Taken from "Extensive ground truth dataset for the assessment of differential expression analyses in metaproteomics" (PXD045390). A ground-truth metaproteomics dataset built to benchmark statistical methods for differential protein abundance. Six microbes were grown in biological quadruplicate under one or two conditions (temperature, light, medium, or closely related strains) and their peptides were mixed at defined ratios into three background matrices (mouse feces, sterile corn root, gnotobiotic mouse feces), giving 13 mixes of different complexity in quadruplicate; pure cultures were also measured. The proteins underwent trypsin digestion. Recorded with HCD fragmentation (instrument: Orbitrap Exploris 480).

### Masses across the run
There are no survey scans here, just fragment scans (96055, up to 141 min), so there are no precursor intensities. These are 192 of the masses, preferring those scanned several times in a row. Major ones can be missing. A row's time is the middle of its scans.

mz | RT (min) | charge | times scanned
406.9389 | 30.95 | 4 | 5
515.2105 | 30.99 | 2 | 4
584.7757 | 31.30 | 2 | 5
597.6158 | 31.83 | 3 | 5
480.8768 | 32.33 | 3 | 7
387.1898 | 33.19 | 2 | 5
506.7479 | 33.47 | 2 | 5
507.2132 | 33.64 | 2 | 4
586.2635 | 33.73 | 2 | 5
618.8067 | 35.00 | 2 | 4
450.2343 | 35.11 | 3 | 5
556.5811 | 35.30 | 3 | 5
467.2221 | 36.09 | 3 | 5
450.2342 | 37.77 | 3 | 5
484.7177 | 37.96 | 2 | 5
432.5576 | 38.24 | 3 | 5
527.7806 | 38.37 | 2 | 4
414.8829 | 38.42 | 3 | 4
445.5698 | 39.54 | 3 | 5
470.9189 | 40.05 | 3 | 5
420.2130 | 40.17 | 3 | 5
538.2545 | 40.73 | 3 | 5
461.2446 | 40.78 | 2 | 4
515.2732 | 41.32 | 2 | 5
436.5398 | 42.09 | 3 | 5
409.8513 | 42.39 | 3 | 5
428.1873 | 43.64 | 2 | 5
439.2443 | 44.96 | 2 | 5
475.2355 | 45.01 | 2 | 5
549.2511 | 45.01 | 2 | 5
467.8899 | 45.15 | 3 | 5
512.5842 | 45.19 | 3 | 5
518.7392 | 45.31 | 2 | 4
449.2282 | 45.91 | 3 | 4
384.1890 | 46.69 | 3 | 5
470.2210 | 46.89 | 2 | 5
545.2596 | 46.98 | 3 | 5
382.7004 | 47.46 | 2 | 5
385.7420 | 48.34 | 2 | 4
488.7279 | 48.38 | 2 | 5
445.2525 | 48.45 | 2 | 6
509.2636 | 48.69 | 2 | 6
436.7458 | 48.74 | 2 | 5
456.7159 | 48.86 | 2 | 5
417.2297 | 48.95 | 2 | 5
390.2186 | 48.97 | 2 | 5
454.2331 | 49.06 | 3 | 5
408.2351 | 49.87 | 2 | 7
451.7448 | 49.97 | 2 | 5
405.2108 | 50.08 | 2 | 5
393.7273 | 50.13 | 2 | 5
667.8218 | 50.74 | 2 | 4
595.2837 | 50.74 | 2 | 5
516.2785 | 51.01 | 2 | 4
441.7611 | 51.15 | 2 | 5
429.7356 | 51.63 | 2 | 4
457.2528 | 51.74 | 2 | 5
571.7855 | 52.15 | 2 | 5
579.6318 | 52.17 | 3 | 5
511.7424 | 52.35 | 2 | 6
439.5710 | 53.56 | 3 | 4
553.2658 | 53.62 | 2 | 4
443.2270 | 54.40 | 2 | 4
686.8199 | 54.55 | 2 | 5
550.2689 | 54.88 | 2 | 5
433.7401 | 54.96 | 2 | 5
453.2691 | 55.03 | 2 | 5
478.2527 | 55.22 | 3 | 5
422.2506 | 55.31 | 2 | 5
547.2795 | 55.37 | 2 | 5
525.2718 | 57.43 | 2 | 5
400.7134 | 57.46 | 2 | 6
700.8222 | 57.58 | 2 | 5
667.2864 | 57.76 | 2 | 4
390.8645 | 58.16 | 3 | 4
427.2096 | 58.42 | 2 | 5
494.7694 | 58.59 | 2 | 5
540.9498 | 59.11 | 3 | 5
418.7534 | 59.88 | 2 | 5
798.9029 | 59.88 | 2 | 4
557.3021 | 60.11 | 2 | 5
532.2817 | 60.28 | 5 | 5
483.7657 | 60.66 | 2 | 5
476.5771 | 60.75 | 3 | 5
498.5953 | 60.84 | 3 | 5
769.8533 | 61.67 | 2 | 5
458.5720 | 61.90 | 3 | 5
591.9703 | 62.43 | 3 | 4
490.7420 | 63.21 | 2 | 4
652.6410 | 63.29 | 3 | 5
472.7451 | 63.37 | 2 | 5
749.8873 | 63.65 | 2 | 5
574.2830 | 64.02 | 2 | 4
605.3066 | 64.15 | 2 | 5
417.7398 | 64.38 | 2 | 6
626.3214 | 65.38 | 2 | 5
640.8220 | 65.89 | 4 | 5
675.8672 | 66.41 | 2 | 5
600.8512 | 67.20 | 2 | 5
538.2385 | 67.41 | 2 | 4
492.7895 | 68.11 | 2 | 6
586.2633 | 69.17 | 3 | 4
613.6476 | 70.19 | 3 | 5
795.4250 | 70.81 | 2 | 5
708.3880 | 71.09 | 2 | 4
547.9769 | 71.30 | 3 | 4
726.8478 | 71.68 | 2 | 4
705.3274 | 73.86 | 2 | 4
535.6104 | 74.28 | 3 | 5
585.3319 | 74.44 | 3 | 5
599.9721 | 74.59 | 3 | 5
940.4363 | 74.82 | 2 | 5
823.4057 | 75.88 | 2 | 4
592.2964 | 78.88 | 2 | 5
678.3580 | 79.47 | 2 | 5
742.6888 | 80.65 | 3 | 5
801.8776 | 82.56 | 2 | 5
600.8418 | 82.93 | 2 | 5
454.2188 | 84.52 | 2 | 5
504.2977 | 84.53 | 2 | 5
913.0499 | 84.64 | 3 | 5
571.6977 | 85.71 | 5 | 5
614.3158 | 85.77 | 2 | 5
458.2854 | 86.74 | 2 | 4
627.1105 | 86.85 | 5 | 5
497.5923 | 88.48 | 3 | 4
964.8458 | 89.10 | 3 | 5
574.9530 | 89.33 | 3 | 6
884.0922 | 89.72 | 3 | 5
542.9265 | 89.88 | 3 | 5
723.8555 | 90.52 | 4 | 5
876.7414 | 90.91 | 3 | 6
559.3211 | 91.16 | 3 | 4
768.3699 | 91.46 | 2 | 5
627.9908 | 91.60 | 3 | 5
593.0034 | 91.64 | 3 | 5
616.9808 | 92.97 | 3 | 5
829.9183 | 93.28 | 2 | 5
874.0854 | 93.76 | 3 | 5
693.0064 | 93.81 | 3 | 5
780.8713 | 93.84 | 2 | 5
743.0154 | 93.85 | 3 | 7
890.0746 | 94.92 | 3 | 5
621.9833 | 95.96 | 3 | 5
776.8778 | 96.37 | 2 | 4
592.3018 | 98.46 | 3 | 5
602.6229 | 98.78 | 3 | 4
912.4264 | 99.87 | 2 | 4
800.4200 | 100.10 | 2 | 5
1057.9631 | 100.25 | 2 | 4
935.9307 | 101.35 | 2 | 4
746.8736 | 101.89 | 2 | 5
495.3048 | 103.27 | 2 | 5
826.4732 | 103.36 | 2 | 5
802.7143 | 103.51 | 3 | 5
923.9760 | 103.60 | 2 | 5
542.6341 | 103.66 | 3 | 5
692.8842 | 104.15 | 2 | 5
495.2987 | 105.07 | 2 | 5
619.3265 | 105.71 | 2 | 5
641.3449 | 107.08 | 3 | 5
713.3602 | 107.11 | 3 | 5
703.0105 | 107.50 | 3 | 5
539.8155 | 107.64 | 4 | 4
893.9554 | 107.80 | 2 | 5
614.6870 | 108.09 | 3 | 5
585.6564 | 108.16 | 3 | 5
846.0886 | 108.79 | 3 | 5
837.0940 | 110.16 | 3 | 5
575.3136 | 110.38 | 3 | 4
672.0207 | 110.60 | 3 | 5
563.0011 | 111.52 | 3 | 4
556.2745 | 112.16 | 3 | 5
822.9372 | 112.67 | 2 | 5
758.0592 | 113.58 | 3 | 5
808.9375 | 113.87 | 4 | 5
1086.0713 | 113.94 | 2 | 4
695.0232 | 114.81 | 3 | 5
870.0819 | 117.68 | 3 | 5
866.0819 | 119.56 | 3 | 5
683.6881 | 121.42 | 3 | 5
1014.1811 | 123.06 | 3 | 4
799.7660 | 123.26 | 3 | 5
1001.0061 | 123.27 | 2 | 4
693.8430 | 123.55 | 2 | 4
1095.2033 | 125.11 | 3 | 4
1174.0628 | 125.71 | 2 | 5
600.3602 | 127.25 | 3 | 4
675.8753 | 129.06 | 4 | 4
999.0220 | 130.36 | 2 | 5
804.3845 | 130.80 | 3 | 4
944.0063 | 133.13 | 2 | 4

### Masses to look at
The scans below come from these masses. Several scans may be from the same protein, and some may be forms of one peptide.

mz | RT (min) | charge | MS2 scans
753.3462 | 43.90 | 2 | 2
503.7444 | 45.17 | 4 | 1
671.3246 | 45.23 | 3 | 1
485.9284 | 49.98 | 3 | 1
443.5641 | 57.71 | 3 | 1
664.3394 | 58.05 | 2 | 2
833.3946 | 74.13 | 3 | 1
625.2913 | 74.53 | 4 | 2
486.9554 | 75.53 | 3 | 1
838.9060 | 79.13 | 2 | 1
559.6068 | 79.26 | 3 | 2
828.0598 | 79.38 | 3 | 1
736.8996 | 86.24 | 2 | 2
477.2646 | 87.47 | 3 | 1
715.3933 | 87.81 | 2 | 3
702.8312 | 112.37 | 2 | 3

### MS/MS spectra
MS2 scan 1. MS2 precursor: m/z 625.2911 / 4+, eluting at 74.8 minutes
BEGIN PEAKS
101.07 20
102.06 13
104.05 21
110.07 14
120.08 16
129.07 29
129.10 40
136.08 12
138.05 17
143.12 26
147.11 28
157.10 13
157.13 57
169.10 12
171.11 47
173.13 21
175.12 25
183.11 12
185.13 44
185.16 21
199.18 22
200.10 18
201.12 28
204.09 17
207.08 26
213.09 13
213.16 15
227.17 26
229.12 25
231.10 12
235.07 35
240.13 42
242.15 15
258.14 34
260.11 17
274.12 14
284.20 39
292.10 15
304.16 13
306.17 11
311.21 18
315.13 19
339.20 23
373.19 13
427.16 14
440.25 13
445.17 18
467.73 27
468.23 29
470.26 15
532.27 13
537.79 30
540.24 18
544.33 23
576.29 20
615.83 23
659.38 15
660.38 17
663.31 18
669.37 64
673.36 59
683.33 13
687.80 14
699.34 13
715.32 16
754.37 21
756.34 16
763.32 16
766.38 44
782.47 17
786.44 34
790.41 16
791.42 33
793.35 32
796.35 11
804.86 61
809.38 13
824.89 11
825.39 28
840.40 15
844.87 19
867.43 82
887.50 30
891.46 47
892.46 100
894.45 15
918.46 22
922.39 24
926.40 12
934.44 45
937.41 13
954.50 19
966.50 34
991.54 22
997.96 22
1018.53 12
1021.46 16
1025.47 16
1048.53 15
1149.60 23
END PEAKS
Plausible peptides:
1) M[Oxidation]SGLVC[Carbamidomethyl]LLPHGYEGQGPEHSSAR [good, 90%]
Protein: 2-oxoglutarate dehydrogenase E1 component (sucA, Q1MAW4, Rhizobium johnstonii)
Assignments:
| m/z | ion |
|---|---|
| 101.07 | imm. Q |
| 102.06 | imm. E |
| 104.05 | imm. M |
| 110.07 | imm. H |
| 136.08 | imm. Y |
| 175.12 | y1 |
| 207.08 | a2 |
| 235.07 | b2 |
| 292.10 | b3 |
| 540.24 | y5-NH3 |
| 687.80 | y13^2 |
| 756.34 | y14^2 |
| 796.35 | y15-NH3^2 |
| 804.86 | y15^2 |
| 840.40 | y8 |
| 997.96 | y18^2 |
| 1025.47 | y10 |
Probably co-isolated: VAIVTGGYSGLGR (2+, m/z 625.35): b2 171.11, b3 284.20, y8 766.38, y9 867.43, y10 966.50

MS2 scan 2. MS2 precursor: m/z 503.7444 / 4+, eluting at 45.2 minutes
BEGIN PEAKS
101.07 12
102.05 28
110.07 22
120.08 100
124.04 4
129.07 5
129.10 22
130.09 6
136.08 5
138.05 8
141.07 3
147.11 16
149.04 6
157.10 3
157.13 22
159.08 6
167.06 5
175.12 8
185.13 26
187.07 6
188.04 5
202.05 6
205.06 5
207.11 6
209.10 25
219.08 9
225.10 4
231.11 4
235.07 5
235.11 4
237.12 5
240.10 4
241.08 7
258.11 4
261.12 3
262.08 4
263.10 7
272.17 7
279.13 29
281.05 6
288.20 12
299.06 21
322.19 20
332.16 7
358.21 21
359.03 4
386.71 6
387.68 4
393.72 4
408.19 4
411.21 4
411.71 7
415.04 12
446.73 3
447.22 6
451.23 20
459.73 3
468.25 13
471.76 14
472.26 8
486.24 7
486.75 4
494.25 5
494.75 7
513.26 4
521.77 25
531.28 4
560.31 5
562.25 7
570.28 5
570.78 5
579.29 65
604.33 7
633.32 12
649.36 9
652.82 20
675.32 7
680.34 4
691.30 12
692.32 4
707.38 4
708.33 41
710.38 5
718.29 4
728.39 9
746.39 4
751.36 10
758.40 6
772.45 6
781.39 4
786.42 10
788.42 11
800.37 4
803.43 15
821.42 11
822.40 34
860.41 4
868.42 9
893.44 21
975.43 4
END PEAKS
Plausible peptides:
1) AHLEQEFDAGQHYKPNK [firm, 99%]
Protein: 2-oxoglutarate dehydrogenase E1 component (sucA, Q1MAW4, Rhizobium johnstonii)
Assignments:
| m/z | ion |
|---|---|
| 101.07 | imm. Q |
| 102.05 | imm. E |
| 110.07 | imm. H |
| 120.08 | imm. F |
| 129.07 | internal-AG |
| 129.10 | y1-H2O |
| 130.09 | y1-NH3 |
| 136.08 | imm. Y |
| 147.11 | y1 |
| 159.08 | internal-DA-CO |
| 187.07 | internal-DA |
| 209.10 | b2 |
| 235.11 | internal-FD-CO |
| 240.10 | internal-EQ-H2O |
| 258.11 | internal-EQ |
| 263.10 | internal-FD |
| 322.19 | b3 |
| 358.21 | y3 |
| 393.72 | y6^2 |
| 451.23 | b4 |
| 513.26 | y9-NH3^2 |
| 521.77 | y9^2 |
| 570.28 | y10-H2O^2 |
| 570.78 | y10-NH3^2 |
| 579.29 | b5 |
| 649.36 | y5 |
| 652.82 | y11^2 |
| 680.34 | a6 |
| 691.30 | b6-NH3 |
| 708.33 | b6 |
| 786.42 | y6 |
| 893.44 | y15-H2O^2 |

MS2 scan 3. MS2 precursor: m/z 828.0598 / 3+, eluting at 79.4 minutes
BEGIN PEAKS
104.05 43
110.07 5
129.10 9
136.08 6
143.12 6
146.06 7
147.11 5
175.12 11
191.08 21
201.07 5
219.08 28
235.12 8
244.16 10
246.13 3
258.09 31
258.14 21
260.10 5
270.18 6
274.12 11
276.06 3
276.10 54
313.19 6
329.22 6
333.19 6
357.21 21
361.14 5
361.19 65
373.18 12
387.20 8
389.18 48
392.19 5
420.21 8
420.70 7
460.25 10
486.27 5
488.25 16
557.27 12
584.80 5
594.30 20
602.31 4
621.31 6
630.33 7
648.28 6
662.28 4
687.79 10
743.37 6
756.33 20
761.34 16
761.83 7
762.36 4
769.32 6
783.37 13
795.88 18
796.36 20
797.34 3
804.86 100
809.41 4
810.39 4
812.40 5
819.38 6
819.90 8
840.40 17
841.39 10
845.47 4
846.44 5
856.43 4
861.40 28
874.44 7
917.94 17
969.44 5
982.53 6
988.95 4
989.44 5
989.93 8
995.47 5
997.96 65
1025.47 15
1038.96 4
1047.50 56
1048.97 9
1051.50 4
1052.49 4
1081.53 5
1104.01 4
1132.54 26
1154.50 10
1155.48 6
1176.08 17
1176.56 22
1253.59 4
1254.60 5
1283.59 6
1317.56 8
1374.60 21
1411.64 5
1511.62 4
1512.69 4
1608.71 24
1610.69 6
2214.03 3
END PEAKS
Relative to scan 1, this peptide measures about 15.98 Da lighter. Recurring here: that scan's y1, y8, y10, y13^2, y14^2, y15^2 and y18^2.
Plausible peptides:
1) MSGLVC[Carbamidomethyl]LLPHGYEGQGPEHSSAR [firm, 99%]
Protein: 2-oxoglutarate dehydrogenase E1 component (sucA, Q1MAW4, Rhizobium johnstonii)
Assignments:
| m/z | ion |
|---|---|
| 104.05 | imm. M |
| 110.07 | imm. H |
| 136.08 | imm. Y |
| 175.12 | y1 |
| 191.08 | a2 |
| 201.07 | b2-H2O |
| 219.08 | b2 |
| 235.12 | internal-PH |
| 246.13 | internal-C[Carbamidomethyl]L-CO |
| 258.09 | b3-H2O |
| 258.14 | internal-SGL |
| 260.10 | internal-VC[Carbamidomethyl] |
| 270.18 | internal-GLV |
| 274.12 | internal-C[Carbamidomethyl]L |
| 276.10 | b3 |
| 333.19 | y3 |
| 357.21 | internal-SGLV |
| 361.19 | a4 |
| 387.20 | internal-C[Carbamidomethyl]LL |
| 389.18 | b4 |
| 392.19 | y7^2 |
| 420.21 | y4 |
| 420.70 | y8^2 |
| 488.25 | b5 |
| 557.27 | y5 |
| 648.28 | b6 |
| 687.79 | y13^2 |
| 756.33 | y14^2 |
| 783.37 | y7 |
| 796.36 | y15-NH3^2 |
| 804.86 | y15^2 |
| 840.40 | y8 |
| 841.39 | b16-H2O^2 |
| 856.43 | b8-H2O |
| 861.40 | y16^2 |
| 874.44 | b8 |
| 917.94 | y17^2 |
| 988.95 | y18-H2O^2 |
| 989.44 | y18-NH3^2 |
| 989.93 | y18-NH3^2 13C |
| 997.96 | y18^2 |
| 1025.47 | y10 |
| 1038.96 | y19-NH3^2 |
| 1047.50 | y19^2 |
| 1132.54 | y21^2 |
| 1154.50 | y11 |
| 1176.08 | y22^2 |
| 1317.56 | y12 |
| 1374.60 | y13 |
| 1608.71 | y15 |

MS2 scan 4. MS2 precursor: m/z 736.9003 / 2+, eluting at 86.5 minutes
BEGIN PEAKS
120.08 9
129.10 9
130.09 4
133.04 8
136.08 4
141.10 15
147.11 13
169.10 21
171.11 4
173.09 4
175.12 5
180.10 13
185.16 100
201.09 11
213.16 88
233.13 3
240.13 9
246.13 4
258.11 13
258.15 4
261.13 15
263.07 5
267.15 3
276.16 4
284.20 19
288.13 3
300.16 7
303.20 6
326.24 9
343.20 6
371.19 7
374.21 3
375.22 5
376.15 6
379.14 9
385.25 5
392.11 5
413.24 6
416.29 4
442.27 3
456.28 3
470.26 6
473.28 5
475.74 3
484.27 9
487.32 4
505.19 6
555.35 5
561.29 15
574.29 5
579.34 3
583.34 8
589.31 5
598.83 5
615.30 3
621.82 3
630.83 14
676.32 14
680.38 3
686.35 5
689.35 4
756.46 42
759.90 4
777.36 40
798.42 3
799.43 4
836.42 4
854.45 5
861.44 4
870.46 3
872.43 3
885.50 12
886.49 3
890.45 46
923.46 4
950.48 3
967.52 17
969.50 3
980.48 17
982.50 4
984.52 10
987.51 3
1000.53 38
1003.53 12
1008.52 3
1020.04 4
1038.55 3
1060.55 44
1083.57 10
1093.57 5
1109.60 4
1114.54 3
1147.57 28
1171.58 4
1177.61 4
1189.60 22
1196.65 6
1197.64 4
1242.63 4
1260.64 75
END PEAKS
Plausible peptides:
1) LVAEGLLTDGEVEK [good, 90%]
Protein: 2-oxoglutarate dehydrogenase E1 component (sucA, Q1MAW4, Rhizobium johnstonii)
Assignments:
| m/z | ion |
|---|---|
| 129.10 | y1-H2O |
| 130.09 | y1-NH3 |
| 147.11 | y1 |
| 171.11 | internal-VA |
| 173.09 | internal-AE-CO |
| 185.16 | a2 |
| 201.09 | internal-AE |
| 213.16 | b2 |
| 258.11 | internal-AEG |
| 258.15 | y2-H2O |
| 276.16 | y2 |
| 284.20 | b3 |
| 300.16 | internal-VAE |
| 371.19 | internal-AEGL |
| 375.22 | y3 |
| 385.25 | a4 |
| 413.24 | b4 |
| 442.27 | a5 |
| 470.26 | b5 |
| 555.35 | a6 |
| 561.29 | y5 |
| 583.34 | b6 |
| 621.82 | y12-H2O^2 |
| 676.32 | y6 |
| 777.36 | y7 |
| 872.43 | y8-H2O |
| 890.45 | y8 |
| 1003.53 | y9 |
| 1060.55 | y10 |
| 1171.58 | y11-H2O |
| 1189.60 | y11 |
| 1197.64 | b12 |
| 1242.63 | y12-H2O |
| 1260.64 | y12 |

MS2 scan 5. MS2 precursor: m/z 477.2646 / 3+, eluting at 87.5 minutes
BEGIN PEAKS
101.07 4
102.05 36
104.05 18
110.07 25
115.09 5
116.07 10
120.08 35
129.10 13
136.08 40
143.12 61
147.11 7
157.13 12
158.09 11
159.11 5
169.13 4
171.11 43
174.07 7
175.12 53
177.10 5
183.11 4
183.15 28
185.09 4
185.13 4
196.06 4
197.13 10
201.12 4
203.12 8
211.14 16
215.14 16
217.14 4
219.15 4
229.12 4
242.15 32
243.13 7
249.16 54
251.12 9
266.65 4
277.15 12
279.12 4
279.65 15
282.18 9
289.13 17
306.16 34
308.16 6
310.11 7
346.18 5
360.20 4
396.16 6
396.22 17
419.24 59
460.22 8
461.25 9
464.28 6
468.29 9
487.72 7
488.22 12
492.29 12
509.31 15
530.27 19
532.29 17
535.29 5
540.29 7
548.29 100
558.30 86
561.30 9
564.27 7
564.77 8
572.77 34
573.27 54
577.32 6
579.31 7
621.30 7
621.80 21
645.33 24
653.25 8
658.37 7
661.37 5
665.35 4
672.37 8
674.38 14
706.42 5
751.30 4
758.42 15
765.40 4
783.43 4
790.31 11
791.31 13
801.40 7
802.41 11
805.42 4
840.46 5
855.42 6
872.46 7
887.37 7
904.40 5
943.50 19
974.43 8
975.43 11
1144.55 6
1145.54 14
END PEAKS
Plausible peptides:
1) YIPLANLSPTQGR [firm, 99%]
Protein: 2-oxoglutarate dehydrogenase E1 component (sucA, Q1MAW4, Rhizobium johnstonii)
Assignments:
| m/z | ion |
|---|---|
| 101.07 | imm. Q |
| 136.08 | imm. Y |
| 158.09 | y1-NH3 |
| 175.12 | y1 |
| 249.16 | a2 |
| 277.15 | b2 |
| 279.65 | y5^2 |
| 282.18 | internal-PLA |
| 360.20 | y3 |
| 396.22 | internal-PLAN |
| 461.25 | y4 |
| 509.31 | internal-PLANL |
| 540.29 | y5-H2O |
| 558.30 | y5 |
| 577.32 | y11^2 |
| 645.33 | y6 |
| 672.37 | b6 |
| 758.42 | y7 |
| 872.46 | y8 |
| 943.50 | y9 |
Probably co-isolated: AVALHGDHLDDPLEIMR (4+, m/z 476.24): b2 171.11, b3 242.15, y2 306.16, y3 419.24, y4 548.29, y5 661.37, b8 801.40

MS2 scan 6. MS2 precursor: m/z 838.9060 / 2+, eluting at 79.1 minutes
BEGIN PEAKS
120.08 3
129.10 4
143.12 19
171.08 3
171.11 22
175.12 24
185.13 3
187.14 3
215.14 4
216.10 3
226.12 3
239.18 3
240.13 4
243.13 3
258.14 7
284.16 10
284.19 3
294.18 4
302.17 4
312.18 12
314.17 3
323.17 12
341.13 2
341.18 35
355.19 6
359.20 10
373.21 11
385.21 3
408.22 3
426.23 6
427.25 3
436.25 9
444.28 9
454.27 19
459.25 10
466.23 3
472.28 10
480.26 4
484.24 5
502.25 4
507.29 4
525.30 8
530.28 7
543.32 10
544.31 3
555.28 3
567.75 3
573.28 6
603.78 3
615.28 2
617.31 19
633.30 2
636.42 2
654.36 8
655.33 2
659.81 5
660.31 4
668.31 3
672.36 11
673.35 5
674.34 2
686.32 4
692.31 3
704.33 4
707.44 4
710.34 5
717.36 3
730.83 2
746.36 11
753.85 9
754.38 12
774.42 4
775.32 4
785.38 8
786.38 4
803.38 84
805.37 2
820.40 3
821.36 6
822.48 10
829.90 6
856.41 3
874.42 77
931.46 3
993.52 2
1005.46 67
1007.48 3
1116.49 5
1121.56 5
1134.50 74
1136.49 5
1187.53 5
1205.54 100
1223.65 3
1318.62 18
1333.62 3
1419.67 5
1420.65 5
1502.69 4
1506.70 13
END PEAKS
Plausible peptides:
1) AVSTLAEMAGESAFHR [firm, 99%]
Protein: 2-oxoglutarate dehydrogenase E1 component (sucA, Q1MAW4, Rhizobium johnstonii)
Assignments:
| m/z | ion |
|---|---|
| 120.08 | imm. F |
| 143.12 | a2 |
| 171.11 | b2 |
| 175.12 | y1 |
| 185.13 | internal-LA |
| 187.14 | internal-TL-CO |
| 215.14 | internal-TL |
| 240.13 | b3-H2O |
| 258.14 | b3 |
| 284.16 | internal-STL-H2O |
| 302.17 | internal-STL |
| 312.18 | y2 |
| 314.17 | internal-LAE |
| 341.18 | b4-H2O |
| 359.20 | b4 |
| 373.21 | internal-STLA |
| 454.27 | b5-H2O |
| 459.25 | y3 |
| 472.28 | b5 |
| 525.30 | b6-H2O |
| 530.28 | y4 |
| 543.32 | b6 |
| 567.75 | y10^2 |
| 617.31 | y5 |
| 659.81 | y12^2 |
| 672.36 | b7 |
| 710.34 | y13^2 |
| 746.36 | y6 |
| 753.85 | y14^2 |
| 785.38 | b8-H2O |
| 803.38 | y7 |
| 829.90 | precursor-H2O^2 |
| 856.41 | b9-H2O |
| 931.46 | b10 |
| 1005.46 | y9 |
| 1116.49 | y10-H2O |
| 1134.50 | y10 |
| 1187.53 | y11-H2O |
| 1205.54 | y11 |
| 1318.62 | y12 |
| 1419.67 | y13 |
| 1502.69 | b15 |
| 1506.70 | y14 |

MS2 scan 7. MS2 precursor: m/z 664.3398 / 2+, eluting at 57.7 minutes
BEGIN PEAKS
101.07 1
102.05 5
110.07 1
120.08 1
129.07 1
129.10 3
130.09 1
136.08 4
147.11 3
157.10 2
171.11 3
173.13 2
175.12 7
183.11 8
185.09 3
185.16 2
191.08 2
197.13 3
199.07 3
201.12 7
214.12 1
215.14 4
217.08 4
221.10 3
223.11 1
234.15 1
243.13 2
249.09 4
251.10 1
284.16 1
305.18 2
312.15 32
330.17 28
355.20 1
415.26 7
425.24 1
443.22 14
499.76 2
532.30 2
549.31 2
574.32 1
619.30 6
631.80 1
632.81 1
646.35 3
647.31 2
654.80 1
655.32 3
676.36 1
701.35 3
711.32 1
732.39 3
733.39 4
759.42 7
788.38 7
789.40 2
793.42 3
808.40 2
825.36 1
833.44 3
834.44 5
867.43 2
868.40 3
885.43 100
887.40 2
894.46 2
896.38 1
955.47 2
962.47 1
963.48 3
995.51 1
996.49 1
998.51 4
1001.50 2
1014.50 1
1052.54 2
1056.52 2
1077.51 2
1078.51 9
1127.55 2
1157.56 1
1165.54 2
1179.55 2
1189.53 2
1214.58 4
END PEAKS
Plausible peptides:
1) LSEIPSGFNAHR [firm, 99%]
Protein: 2-oxoglutarate dehydrogenase E1 component (sucA, Q1MAW4, Rhizobium johnstonii)
Assignments:
| m/z | ion |
|---|---|
| 102.05 | imm. E |
| 110.07 | imm. H |
| 120.08 | imm. F |
| 157.10 | internal-PS-CO |
| 173.13 | a2 |
| 175.12 | y1 |
| 183.11 | b2-H2O |
| 185.09 | internal-PS |
| 199.07 | internal-SE-H2O |
| 201.12 | b2 |
| 215.14 | internal-EI-CO |
| 217.08 | internal-SE |
| 243.13 | internal-EI |
| 312.15 | b3-H2O |
| 330.17 | b3 |
| 355.20 | internal-IPSG |
| 425.24 | b4-H2O |
| 443.22 | y8^2 |
| 499.76 | y9^2 |
| 655.32 | precursor-H2O^2 |
| 701.35 | y6 |
| 788.38 | y7 |
| 867.43 | y8-H2O |
| 868.40 | y8-NH3 |
| 885.43 | y8 |
| 998.51 | y9 |
| 1127.55 | y10 |
| 1214.58 | y11 |

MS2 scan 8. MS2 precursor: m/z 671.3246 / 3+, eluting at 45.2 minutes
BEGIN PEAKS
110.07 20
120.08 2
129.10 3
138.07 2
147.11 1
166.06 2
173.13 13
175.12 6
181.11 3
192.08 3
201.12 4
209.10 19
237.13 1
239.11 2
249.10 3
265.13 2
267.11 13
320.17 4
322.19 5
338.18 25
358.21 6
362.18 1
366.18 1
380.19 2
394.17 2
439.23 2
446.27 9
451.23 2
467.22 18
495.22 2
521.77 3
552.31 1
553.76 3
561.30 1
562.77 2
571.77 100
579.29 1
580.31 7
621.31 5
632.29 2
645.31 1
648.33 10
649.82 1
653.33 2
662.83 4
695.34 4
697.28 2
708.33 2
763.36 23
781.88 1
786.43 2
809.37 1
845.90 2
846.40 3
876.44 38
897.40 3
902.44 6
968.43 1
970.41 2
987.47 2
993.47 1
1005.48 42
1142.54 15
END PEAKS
The same neutral mass as scan 2, at another charge and at about the same time. The peaks in common include scan 2's b3, b4, b5, b6, y1, y3, y6 and y9^2.
Plausible peptides:
1) AHLEQEFDAGQHYKPNK [firm, 99%]
Protein: 2-oxoglutarate dehydrogenase E1 component (sucA, Q1MAW4, Rhizobium johnstonii)
Assignments:
| m/z | ion |
|---|---|
| 110.07 | imm. H |
| 120.08 | imm. F |
| 129.10 | y1-H2O |
| 147.11 | y1 |
| 181.11 | a2 |
| 209.10 | b2 |
| 322.19 | b3 |
| 358.21 | y3 |
| 451.23 | b4 |
| 521.77 | y9^2 |
| 579.29 | b5 |
| 708.33 | b6 |
| 786.43 | y6 |
| 845.90 | y14^2 |
| 846.40 | y14^2 13C |
| 902.44 | y15^2 |
| 970.41 | b8 |
Probably co-isolated: TVHEIDSDSALR (2+, m/z 671.84): y1 175.12, b2 201.12, b3 338.18, y4 446.27, b4 467.22, y5 561.30, b5 580.31, y6 648.33, b6 695.34, y7 763.36, y8 876.44, b8 897.40, y9 1005.48, y10 1142.54

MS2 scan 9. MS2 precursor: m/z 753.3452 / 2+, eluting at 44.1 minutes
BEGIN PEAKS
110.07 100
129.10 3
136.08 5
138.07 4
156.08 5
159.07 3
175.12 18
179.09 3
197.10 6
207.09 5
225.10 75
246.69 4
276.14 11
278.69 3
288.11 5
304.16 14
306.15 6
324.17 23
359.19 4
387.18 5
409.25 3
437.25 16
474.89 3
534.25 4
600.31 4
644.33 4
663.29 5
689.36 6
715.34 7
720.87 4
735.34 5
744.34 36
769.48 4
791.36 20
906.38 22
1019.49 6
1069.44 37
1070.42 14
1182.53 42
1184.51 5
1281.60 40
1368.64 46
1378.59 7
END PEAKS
Plausible peptides:
1) HSVLYDQETEER [firm, 99%]
Protein: 2-oxoglutarate dehydrogenase E1 component (sucA, Q1MAW4, Rhizobium johnstonii)
Assignments:
| m/z | ion |
|---|---|
| 110.07 | imm. H |
| 136.08 | imm. Y |
| 175.12 | y1 |
| 197.10 | a2 |
| 207.09 | b2-H2O |
| 225.10 | b2 |
| 304.16 | y2 |
| 306.15 | b3-H2O |
| 324.17 | b3 |
| 437.25 | b4 |
| 534.25 | y4 |
| 600.31 | b5 |
| 663.29 | y5 |
| 715.34 | b6 |
| 744.34 | precursor-H2O^2 |
| 791.36 | y6 |
| 906.38 | y7 |
| 1069.44 | y8 |
| 1182.53 | y9 |
| 1184.51 | b10-H2O |
| 1281.60 | y10 |
| 1368.64 | y11 |

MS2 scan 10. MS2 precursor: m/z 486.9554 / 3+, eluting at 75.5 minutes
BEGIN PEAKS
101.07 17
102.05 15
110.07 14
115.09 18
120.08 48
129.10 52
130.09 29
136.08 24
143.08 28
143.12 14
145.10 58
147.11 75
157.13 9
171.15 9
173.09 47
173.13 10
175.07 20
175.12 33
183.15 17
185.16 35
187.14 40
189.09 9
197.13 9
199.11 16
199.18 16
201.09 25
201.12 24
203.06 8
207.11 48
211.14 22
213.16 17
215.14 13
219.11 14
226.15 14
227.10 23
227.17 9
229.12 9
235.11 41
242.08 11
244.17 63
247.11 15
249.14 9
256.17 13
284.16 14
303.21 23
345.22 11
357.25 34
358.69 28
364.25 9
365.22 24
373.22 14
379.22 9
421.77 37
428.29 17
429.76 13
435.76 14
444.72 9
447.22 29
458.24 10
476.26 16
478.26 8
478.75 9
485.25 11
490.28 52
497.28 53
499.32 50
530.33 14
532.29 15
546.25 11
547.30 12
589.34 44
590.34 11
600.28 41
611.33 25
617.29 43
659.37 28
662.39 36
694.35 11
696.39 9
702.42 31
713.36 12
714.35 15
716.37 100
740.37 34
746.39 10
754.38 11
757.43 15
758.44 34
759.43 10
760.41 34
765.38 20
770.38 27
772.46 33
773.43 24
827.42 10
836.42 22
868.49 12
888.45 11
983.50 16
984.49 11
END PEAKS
Plausible peptides:
1) DFRKPLILMTPK [firm, 99%]
Protein: 2-oxoglutarate dehydrogenase E1 component (sucA, Q1MAW4, Rhizobium johnstonii)
Assignments:
| m/z | ion |
|---|---|
| 120.08 | imm. F |
| 129.10 | y1-H2O |
| 130.09 | y1-NH3 |
| 147.11 | y1 |
| 226.15 | y2-H2O |
| 235.11 | a2 |
| 244.17 | y2 |
| 345.22 | y3 |
| 379.22 | b6^2 |
| 435.76 | b7^2 |
| 458.24 | y4-H2O |
| 476.26 | y4 |
| 547.30 | b4 |
| 589.34 | y5 |
| 702.42 | y6 |
| 757.43 | b6 |
Probably co-isolated: TATSLFAAEFDKR (3+, m/z 486.25): b2 173.09, y1 175.12, y2 303.21, y5 694.35, y6 765.38, y7 836.42, y8 983.50

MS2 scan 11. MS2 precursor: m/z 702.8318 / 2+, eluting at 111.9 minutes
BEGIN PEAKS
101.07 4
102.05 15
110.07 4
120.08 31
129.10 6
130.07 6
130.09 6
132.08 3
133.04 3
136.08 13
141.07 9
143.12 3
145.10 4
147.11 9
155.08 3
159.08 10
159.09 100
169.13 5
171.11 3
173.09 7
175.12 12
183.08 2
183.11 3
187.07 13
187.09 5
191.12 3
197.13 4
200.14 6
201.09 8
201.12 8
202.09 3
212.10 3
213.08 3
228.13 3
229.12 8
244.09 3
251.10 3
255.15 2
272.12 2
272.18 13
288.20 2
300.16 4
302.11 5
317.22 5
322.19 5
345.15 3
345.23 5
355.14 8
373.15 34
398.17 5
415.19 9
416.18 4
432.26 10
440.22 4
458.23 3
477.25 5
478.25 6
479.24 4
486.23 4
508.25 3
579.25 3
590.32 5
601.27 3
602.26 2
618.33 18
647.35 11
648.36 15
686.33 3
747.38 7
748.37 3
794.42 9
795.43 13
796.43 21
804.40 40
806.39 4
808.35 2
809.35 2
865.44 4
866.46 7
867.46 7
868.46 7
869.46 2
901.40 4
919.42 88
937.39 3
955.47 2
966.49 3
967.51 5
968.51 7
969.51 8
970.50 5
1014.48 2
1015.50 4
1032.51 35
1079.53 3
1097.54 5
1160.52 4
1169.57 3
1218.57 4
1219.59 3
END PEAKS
Plausible peptides:
1) ADWLDGEWSGLR [firm, 99%]
Protein: 2-oxoglutarate dehydrogenase E1 component (sucA, Q1MAW4, Rhizobium johnstonii)
Assignments:
| m/z | ion |
|---|---|
| 102.05 | imm. E |
| 143.12 | internal-GL-CO |
| 159.08 | a2 |
| 159.09 | imm. W |
| 171.11 | internal-GL |
| 175.12 | y1 |
| 187.07 | b2 |
| 201.12 | internal-LD-CO |
| 229.12 | internal-LD |
| 288.20 | y2 |
| 302.11 | internal-DW |
| 345.23 | y3 |
| 355.14 | b3-H2O |
| 373.15 | b3 |
| 432.26 | y4 |
| 486.23 | b4 |
| 508.25 | y9-NH3^2 |
| 601.27 | b5 |
| 618.33 | y5 |
| 747.38 | y6 |
| 804.40 | y7 |
| 901.40 | y8-H2O |
| 919.42 | y8 |
| 1014.48 | y9-H2O |
| 1015.50 | y9-NH3 |
| 1032.51 | y9 |
| 1218.57 | y10 |
Probably co-isolated: ADIDYGTAEAETAFGIC[Carbamidomethyl]GIK (3+, m/z 701.33): y1 147.11, y3 317.22, y4 477.25, y6 647.35, y7 794.42

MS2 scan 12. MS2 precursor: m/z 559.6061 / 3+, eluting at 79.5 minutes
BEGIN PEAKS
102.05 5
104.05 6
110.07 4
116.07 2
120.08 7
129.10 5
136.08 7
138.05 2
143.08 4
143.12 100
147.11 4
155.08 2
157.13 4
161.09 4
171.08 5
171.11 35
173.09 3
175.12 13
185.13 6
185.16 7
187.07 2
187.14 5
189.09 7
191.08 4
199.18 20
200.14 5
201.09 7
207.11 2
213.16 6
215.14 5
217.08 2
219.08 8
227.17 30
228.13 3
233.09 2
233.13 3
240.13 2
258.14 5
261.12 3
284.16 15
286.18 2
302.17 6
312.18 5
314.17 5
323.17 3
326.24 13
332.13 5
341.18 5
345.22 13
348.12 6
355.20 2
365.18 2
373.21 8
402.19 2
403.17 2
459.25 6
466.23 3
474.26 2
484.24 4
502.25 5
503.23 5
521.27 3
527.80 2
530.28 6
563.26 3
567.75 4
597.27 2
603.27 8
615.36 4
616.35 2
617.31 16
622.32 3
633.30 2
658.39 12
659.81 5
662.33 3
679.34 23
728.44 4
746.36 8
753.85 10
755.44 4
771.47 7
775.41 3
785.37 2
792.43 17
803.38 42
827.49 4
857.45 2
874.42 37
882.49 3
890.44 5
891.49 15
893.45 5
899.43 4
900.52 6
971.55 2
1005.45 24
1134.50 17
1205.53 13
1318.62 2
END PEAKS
The same neutral mass as scan 6, at another charge and at about the same time. Recurring here: that scan's y7, y9, y10, y10^2, y11, y12, y12^2 and y14^2.
Plausible peptides:
1) AVSTLAEMAGESAFHR [firm, 99%]
Protein: 2-oxoglutarate dehydrogenase E1 component (sucA, Q1MAW4, Rhizobium johnstonii)
Assignments:
| m/z | ion |
|---|---|
| 102.05 | imm. E |
| 104.05 | imm. M |
| 110.07 | imm. H |
| 120.08 | imm. F |
| 143.12 | a2 |
| 157.13 | internal-LA-CO |
| 161.09 | internal-ST-CO |
| 171.08 | internal-ST-H2O |
| 171.11 | b2 |
| 173.09 | internal-AE-CO |
| 175.12 | y1 |
| 185.13 | internal-LA |
| 187.07 | internal-GE |
| 187.14 | internal-TL-CO |
| 189.09 | internal-ST |
| 201.09 | internal-AE |
| 215.14 | internal-TL |
| 217.08 | internal-ES |
| 240.13 | b3-H2O |
| 258.14 | b3 |
| 284.16 | internal-STL-H2O |
| 286.18 | internal-TLA |
| 302.17 | internal-STL |
| 312.18 | y2 |
| 314.17 | internal-LAE |
| 332.13 | internal-AEM |
| 341.18 | b4-H2O |
| 373.21 | internal-STLA |
| 402.19 | y7^2 |
| 403.17 | internal-AEMA |
| 459.25 | y3 |
| 503.23 | y9^2 |
| 530.28 | y4 |
| 567.75 | y10^2 |
| 603.27 | y11^2 |
| 617.31 | y5 |
| 659.81 | y12^2 |
| 746.36 | y6 |
| 753.85 | y14^2 |
| 803.38 | y7 |
| 874.42 | y8 |
| 1005.45 | y9 |
| 1134.50 | y10 |
| 1205.53 | y11 |
| 1318.62 | y12 |
Probably co-isolated: LLVLGTGVM[Oxidation]AK (2+, m/z 559.34): y1 147.11, b2 227.17, b3 326.24, y3 365.18, y5 521.27, y6 622.32, y7 679.34, y8 792.43, y9 891.49, b9 900.52

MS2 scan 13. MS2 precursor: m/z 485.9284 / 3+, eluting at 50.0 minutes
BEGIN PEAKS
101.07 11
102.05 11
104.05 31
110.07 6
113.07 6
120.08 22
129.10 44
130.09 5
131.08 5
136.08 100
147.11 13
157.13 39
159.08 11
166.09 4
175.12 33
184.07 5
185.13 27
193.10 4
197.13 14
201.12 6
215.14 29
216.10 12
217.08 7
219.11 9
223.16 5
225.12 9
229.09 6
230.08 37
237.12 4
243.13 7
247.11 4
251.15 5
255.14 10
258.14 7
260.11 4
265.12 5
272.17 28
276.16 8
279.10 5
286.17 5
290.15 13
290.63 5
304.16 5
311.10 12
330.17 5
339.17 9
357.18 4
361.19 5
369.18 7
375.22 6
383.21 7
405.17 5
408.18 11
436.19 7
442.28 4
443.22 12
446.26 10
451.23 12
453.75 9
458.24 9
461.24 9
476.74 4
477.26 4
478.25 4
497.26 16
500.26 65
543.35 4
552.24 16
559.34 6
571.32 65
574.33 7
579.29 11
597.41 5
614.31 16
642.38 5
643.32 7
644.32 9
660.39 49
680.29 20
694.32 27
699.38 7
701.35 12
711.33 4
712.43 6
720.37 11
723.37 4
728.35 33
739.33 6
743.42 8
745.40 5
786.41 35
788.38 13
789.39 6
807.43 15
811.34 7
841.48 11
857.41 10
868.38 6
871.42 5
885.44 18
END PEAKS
Against scan 7, this peptide measures about 128.10 Da heavier. Recurring here: that scan's y1, y6, y7, y8 and y8^2.
Plausible peptides:
1) KLSEIPSGFNAHR [good, 90%]
Protein: 2-oxoglutarate dehydrogenase E1 component (sucA, Q1MAW4, Rhizobium johnstonii)
Assignments:
| m/z | ion |
|---|---|
| 102.05 | imm. E |
| 110.07 | imm. H |
| 120.08 | imm. F |
| 175.12 | y1 |
| 383.21 | y3 |
| 443.22 | y8^2 |
| 497.26 | y4 |
| 644.32 | y5 |
| 701.35 | y6 |
| 788.38 | y7 |
| 885.44 | y8 |
Probably co-isolated: YM[Oxidation]TIAVEK (2+, m/z 485.75): y1 147.11, y2 276.16, b2 311.10, y3 375.22, y4 446.26, y5 559.34, y6 660.39, y7 807.43

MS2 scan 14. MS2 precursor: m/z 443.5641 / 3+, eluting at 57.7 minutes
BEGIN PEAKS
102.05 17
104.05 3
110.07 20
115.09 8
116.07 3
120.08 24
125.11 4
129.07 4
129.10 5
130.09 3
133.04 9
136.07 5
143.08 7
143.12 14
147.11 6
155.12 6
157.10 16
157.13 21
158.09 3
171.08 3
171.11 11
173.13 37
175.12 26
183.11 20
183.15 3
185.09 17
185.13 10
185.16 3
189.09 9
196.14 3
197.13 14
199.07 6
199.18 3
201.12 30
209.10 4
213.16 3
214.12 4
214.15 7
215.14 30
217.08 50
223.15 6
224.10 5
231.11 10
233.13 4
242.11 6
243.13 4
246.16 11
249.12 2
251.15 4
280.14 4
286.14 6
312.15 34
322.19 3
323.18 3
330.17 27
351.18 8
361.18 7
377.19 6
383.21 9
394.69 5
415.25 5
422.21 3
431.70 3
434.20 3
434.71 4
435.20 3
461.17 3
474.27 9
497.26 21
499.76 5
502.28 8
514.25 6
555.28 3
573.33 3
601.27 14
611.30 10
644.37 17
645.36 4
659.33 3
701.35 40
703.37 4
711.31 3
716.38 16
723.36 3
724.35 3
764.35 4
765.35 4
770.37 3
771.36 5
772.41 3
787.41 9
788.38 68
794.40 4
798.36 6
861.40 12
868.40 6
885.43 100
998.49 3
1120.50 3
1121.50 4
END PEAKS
Plausible peptides:
1) LSEIPSGFNAHR at M+1 [firm, 98%]
Protein: 2-oxoglutarate dehydrogenase E1 component (sucA, Q1MAW4, Rhizobium johnstonii)
Assignments:
| m/z | ion |
|---|---|
| 102.05 | imm. E |
| 110.07 | imm. H |
| 120.08 | imm. F |
| 157.10 | internal-PS-CO |
| 158.09 | y1-NH3 |
| 173.13 | a2 |
| 175.12 | y1 |
| 183.11 | b2-H2O |
| 185.09 | internal-PS |
| 189.09 | internal-SE-CO |
| 199.07 | internal-SE-H2O |
| 201.12 | b2 |
| 209.10 | internal-AH |
| 215.14 | internal-EI-CO |
| 217.08 | internal-SE |
| 224.10 | internal-PSG-H2O |
| 242.11 | internal-PSG |
| 243.13 | internal-EI |
| 312.15 | b3-H2O |
| 330.17 | b3 |
| 351.18 | y6^2 |
| 383.21 | y3 |
| 394.69 | y7^2 |
| 434.71 | y8-NH3^2 |
| 497.26 | y4 |
| 499.76 | y9^2 |
| 555.28 | y10-H2O^2 |
| 701.35 | y6 |
| 770.37 | y7-H2O |
| 788.38 | y7 |
| 868.40 | y8-NH3 |
| 885.43 | y8 |
| 998.49 | b10-H2O |

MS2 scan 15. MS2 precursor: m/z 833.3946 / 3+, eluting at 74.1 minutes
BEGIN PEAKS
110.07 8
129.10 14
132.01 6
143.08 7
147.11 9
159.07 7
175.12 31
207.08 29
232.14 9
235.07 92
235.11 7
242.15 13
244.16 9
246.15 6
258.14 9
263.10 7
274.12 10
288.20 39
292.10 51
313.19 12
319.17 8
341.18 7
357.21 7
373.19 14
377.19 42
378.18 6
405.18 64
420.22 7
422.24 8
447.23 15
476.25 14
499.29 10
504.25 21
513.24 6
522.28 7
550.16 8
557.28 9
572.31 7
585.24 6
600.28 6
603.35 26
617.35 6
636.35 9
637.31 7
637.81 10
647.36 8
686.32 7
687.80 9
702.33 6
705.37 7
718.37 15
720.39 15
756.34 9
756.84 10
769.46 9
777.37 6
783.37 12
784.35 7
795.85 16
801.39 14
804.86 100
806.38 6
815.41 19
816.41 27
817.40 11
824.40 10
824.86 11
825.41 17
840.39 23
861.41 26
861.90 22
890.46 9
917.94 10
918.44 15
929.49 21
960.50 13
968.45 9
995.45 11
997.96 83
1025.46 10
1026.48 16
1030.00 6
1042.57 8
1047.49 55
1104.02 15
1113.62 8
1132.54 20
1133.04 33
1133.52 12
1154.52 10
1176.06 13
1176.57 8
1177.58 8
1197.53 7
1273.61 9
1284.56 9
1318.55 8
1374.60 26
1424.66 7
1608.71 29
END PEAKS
Same neutral mass as scan 1, at another charge. The peaks in common include scan 1's b3, y1, y8, y10, y13^2, y14^2, y15^2 and y18^2.
Plausible peptides:
1) M[Oxidation]SGLVC[Carbamidomethyl]LLPHGYEGQGPEHSSAR [firm, 99%]
Protein: 2-oxoglutarate dehydrogenase E1 component (sucA, Q1MAW4, Rhizobium johnstonii)
Assignments:
| m/z | ion |
|---|---|
| 110.07 | imm. H |
| 159.07 | internal-SA |
| 175.12 | y1 |
| 207.08 | a2 |
| 235.07 | b2 |
| 246.15 | y2 |
| 258.14 | internal-SGL |
| 274.12 | internal-C[Carbamidomethyl]L |
| 292.10 | b3 |
| 341.18 | b4-CH4SO |
| 357.21 | internal-SGLV |
| 373.19 | internal-LVC[Carbamidomethyl] |
| 377.19 | a4 |
| 405.18 | b4 |
| 420.22 | y4 |
| 476.25 | a5 |
| 504.25 | b5 |
| 513.24 | y10^2 |
| 557.28 | y5 |
| 600.28 | b6-CH4SO |
| 686.32 | y6 |
| 687.80 | y13^2 |
| 756.34 | y14^2 |
| 777.37 | b7 |
| 783.37 | y7 |
| 795.85 | y15-H2O^2 |
| 804.86 | y15^2 |
| 840.39 | y8 |
| 861.41 | y16^2 |
| 890.46 | b8 |
| 917.94 | y17^2 |
| 918.44 | y17^2 13C |
| 968.45 | y9 |
| 997.96 | y18^2 |
| 1025.46 | y10 |
| 1047.49 | y19^2 |
| 1104.02 | y20^2 |
| 1132.54 | y21^2 |
| 1133.04 | y21^2 13C |
| 1154.52 | y11 |
| 1176.06 | y22^2 |
| 1374.60 | y13 |
| 1608.71 | y15 |

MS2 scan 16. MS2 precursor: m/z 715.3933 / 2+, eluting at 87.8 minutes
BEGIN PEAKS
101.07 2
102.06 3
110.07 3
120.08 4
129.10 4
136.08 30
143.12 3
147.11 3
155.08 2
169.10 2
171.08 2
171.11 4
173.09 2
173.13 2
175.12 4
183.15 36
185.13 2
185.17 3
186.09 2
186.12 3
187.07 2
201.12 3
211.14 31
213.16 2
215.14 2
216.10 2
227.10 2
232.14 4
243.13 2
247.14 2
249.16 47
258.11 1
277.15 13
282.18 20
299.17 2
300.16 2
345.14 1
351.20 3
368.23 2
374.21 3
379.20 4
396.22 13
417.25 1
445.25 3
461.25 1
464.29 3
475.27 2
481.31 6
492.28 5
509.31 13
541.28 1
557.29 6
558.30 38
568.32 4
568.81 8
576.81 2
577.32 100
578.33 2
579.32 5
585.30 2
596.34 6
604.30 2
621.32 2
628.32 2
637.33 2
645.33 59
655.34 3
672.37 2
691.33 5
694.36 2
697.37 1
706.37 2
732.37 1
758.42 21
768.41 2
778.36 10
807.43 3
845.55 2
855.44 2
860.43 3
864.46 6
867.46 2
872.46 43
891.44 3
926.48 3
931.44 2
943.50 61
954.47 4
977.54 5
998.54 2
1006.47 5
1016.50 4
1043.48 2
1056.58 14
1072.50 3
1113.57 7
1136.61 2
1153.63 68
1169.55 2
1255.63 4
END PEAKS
Same neutral mass as scan 5, at another charge and at about the same time. The peaks in common include scan 5's y1, y4, y5, y6, y7, y8, y9 and y11^2.
Plausible peptides:
1) YIPLANLSPTQGR [firm, 99%]
Protein: 2-oxoglutarate dehydrogenase E1 component (sucA, Q1MAW4, Rhizobium johnstonii)
Assignments:
| m/z | ion |
|---|---|
| 101.07 | imm. Q |
| 136.08 | imm. Y |
| 173.13 | internal-LS-CO |
| 175.12 | y1 |
| 183.15 | internal-IP-CO |
| 185.13 | internal-LA |
| 186.09 | internal-AN |
| 201.12 | internal-LS |
| 211.14 | internal-IP |
| 232.14 | y2 |
| 249.16 | a2 |
| 277.15 | b2 |
| 282.18 | internal-PLA |
| 299.17 | internal-LAN |
| 374.21 | b3 |
| 396.22 | internal-PLAN |
| 461.25 | y4 |
| 509.31 | internal-PLANL |
| 541.28 | y5-NH3 |
| 558.30 | y5 |
| 568.32 | y11-H2O^2 |
| 568.81 | y11-NH3^2 |
| 577.32 | y11^2 |
| 596.34 | internal-PLANLS |
| 645.33 | y6 |
| 672.37 | b6 |
| 758.42 | y7 |
| 855.44 | y8-NH3 |
| 872.46 | y8 |
| 943.50 | y9 |
| 1056.58 | y10 |
| 1136.61 | y11-NH3 |
| 1153.63 | y11 |

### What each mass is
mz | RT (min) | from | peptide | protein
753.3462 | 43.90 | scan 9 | HSVLYDQETEER | sucA
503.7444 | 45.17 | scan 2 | AHLEQEFDAGQHYKPNK | sucA
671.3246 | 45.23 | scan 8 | AHLEQEFDAGQHYKPNK | sucA
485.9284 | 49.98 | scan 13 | KLSEIPSGFNAHR | sucA
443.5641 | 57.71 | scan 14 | LSEIPSGFNAHR at M+1 | sucA
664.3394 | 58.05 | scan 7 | LSEIPSGFNAHR | sucA
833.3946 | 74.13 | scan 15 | M[Oxidation]SGLVC[Carbamidomethyl]LLPHGYEGQGPEHSSAR | sucA
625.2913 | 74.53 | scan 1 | M[Oxidation]SGLVC[Carbamidomethyl]LLPHGYEGQGPEHSSAR | sucA
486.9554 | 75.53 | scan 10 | DFRKPLILMTPK | sucA
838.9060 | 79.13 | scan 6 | AVSTLAEMAGESAFHR | sucA
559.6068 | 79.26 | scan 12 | AVSTLAEMAGESAFHR | sucA
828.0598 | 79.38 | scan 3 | MSGLVC[Carbamidomethyl]LLPHGYEGQGPEHSSAR | sucA
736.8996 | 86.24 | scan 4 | LVAEGLLTDGEVEK | sucA
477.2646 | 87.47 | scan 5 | YIPLANLSPTQGR | sucA
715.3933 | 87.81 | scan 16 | YIPLANLSPTQGR | sucA
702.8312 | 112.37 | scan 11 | ADWLDGEWSGLR | sucA

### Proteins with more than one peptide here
- Scans 1, 2, 3, 4, 5, 6, 7, 8, 9, 10, 11, 12, 13, 14, 15 and 16: 10 peptides of 2-oxoglutarate dehydrogenase E1 component (sucA, Q1MAW4, Rhizobium johnstonii). These scans cover residues 568-581, 588-616, 642-654, 709-733, 793-815, 850-861 and 869-884 of its 1027 residues.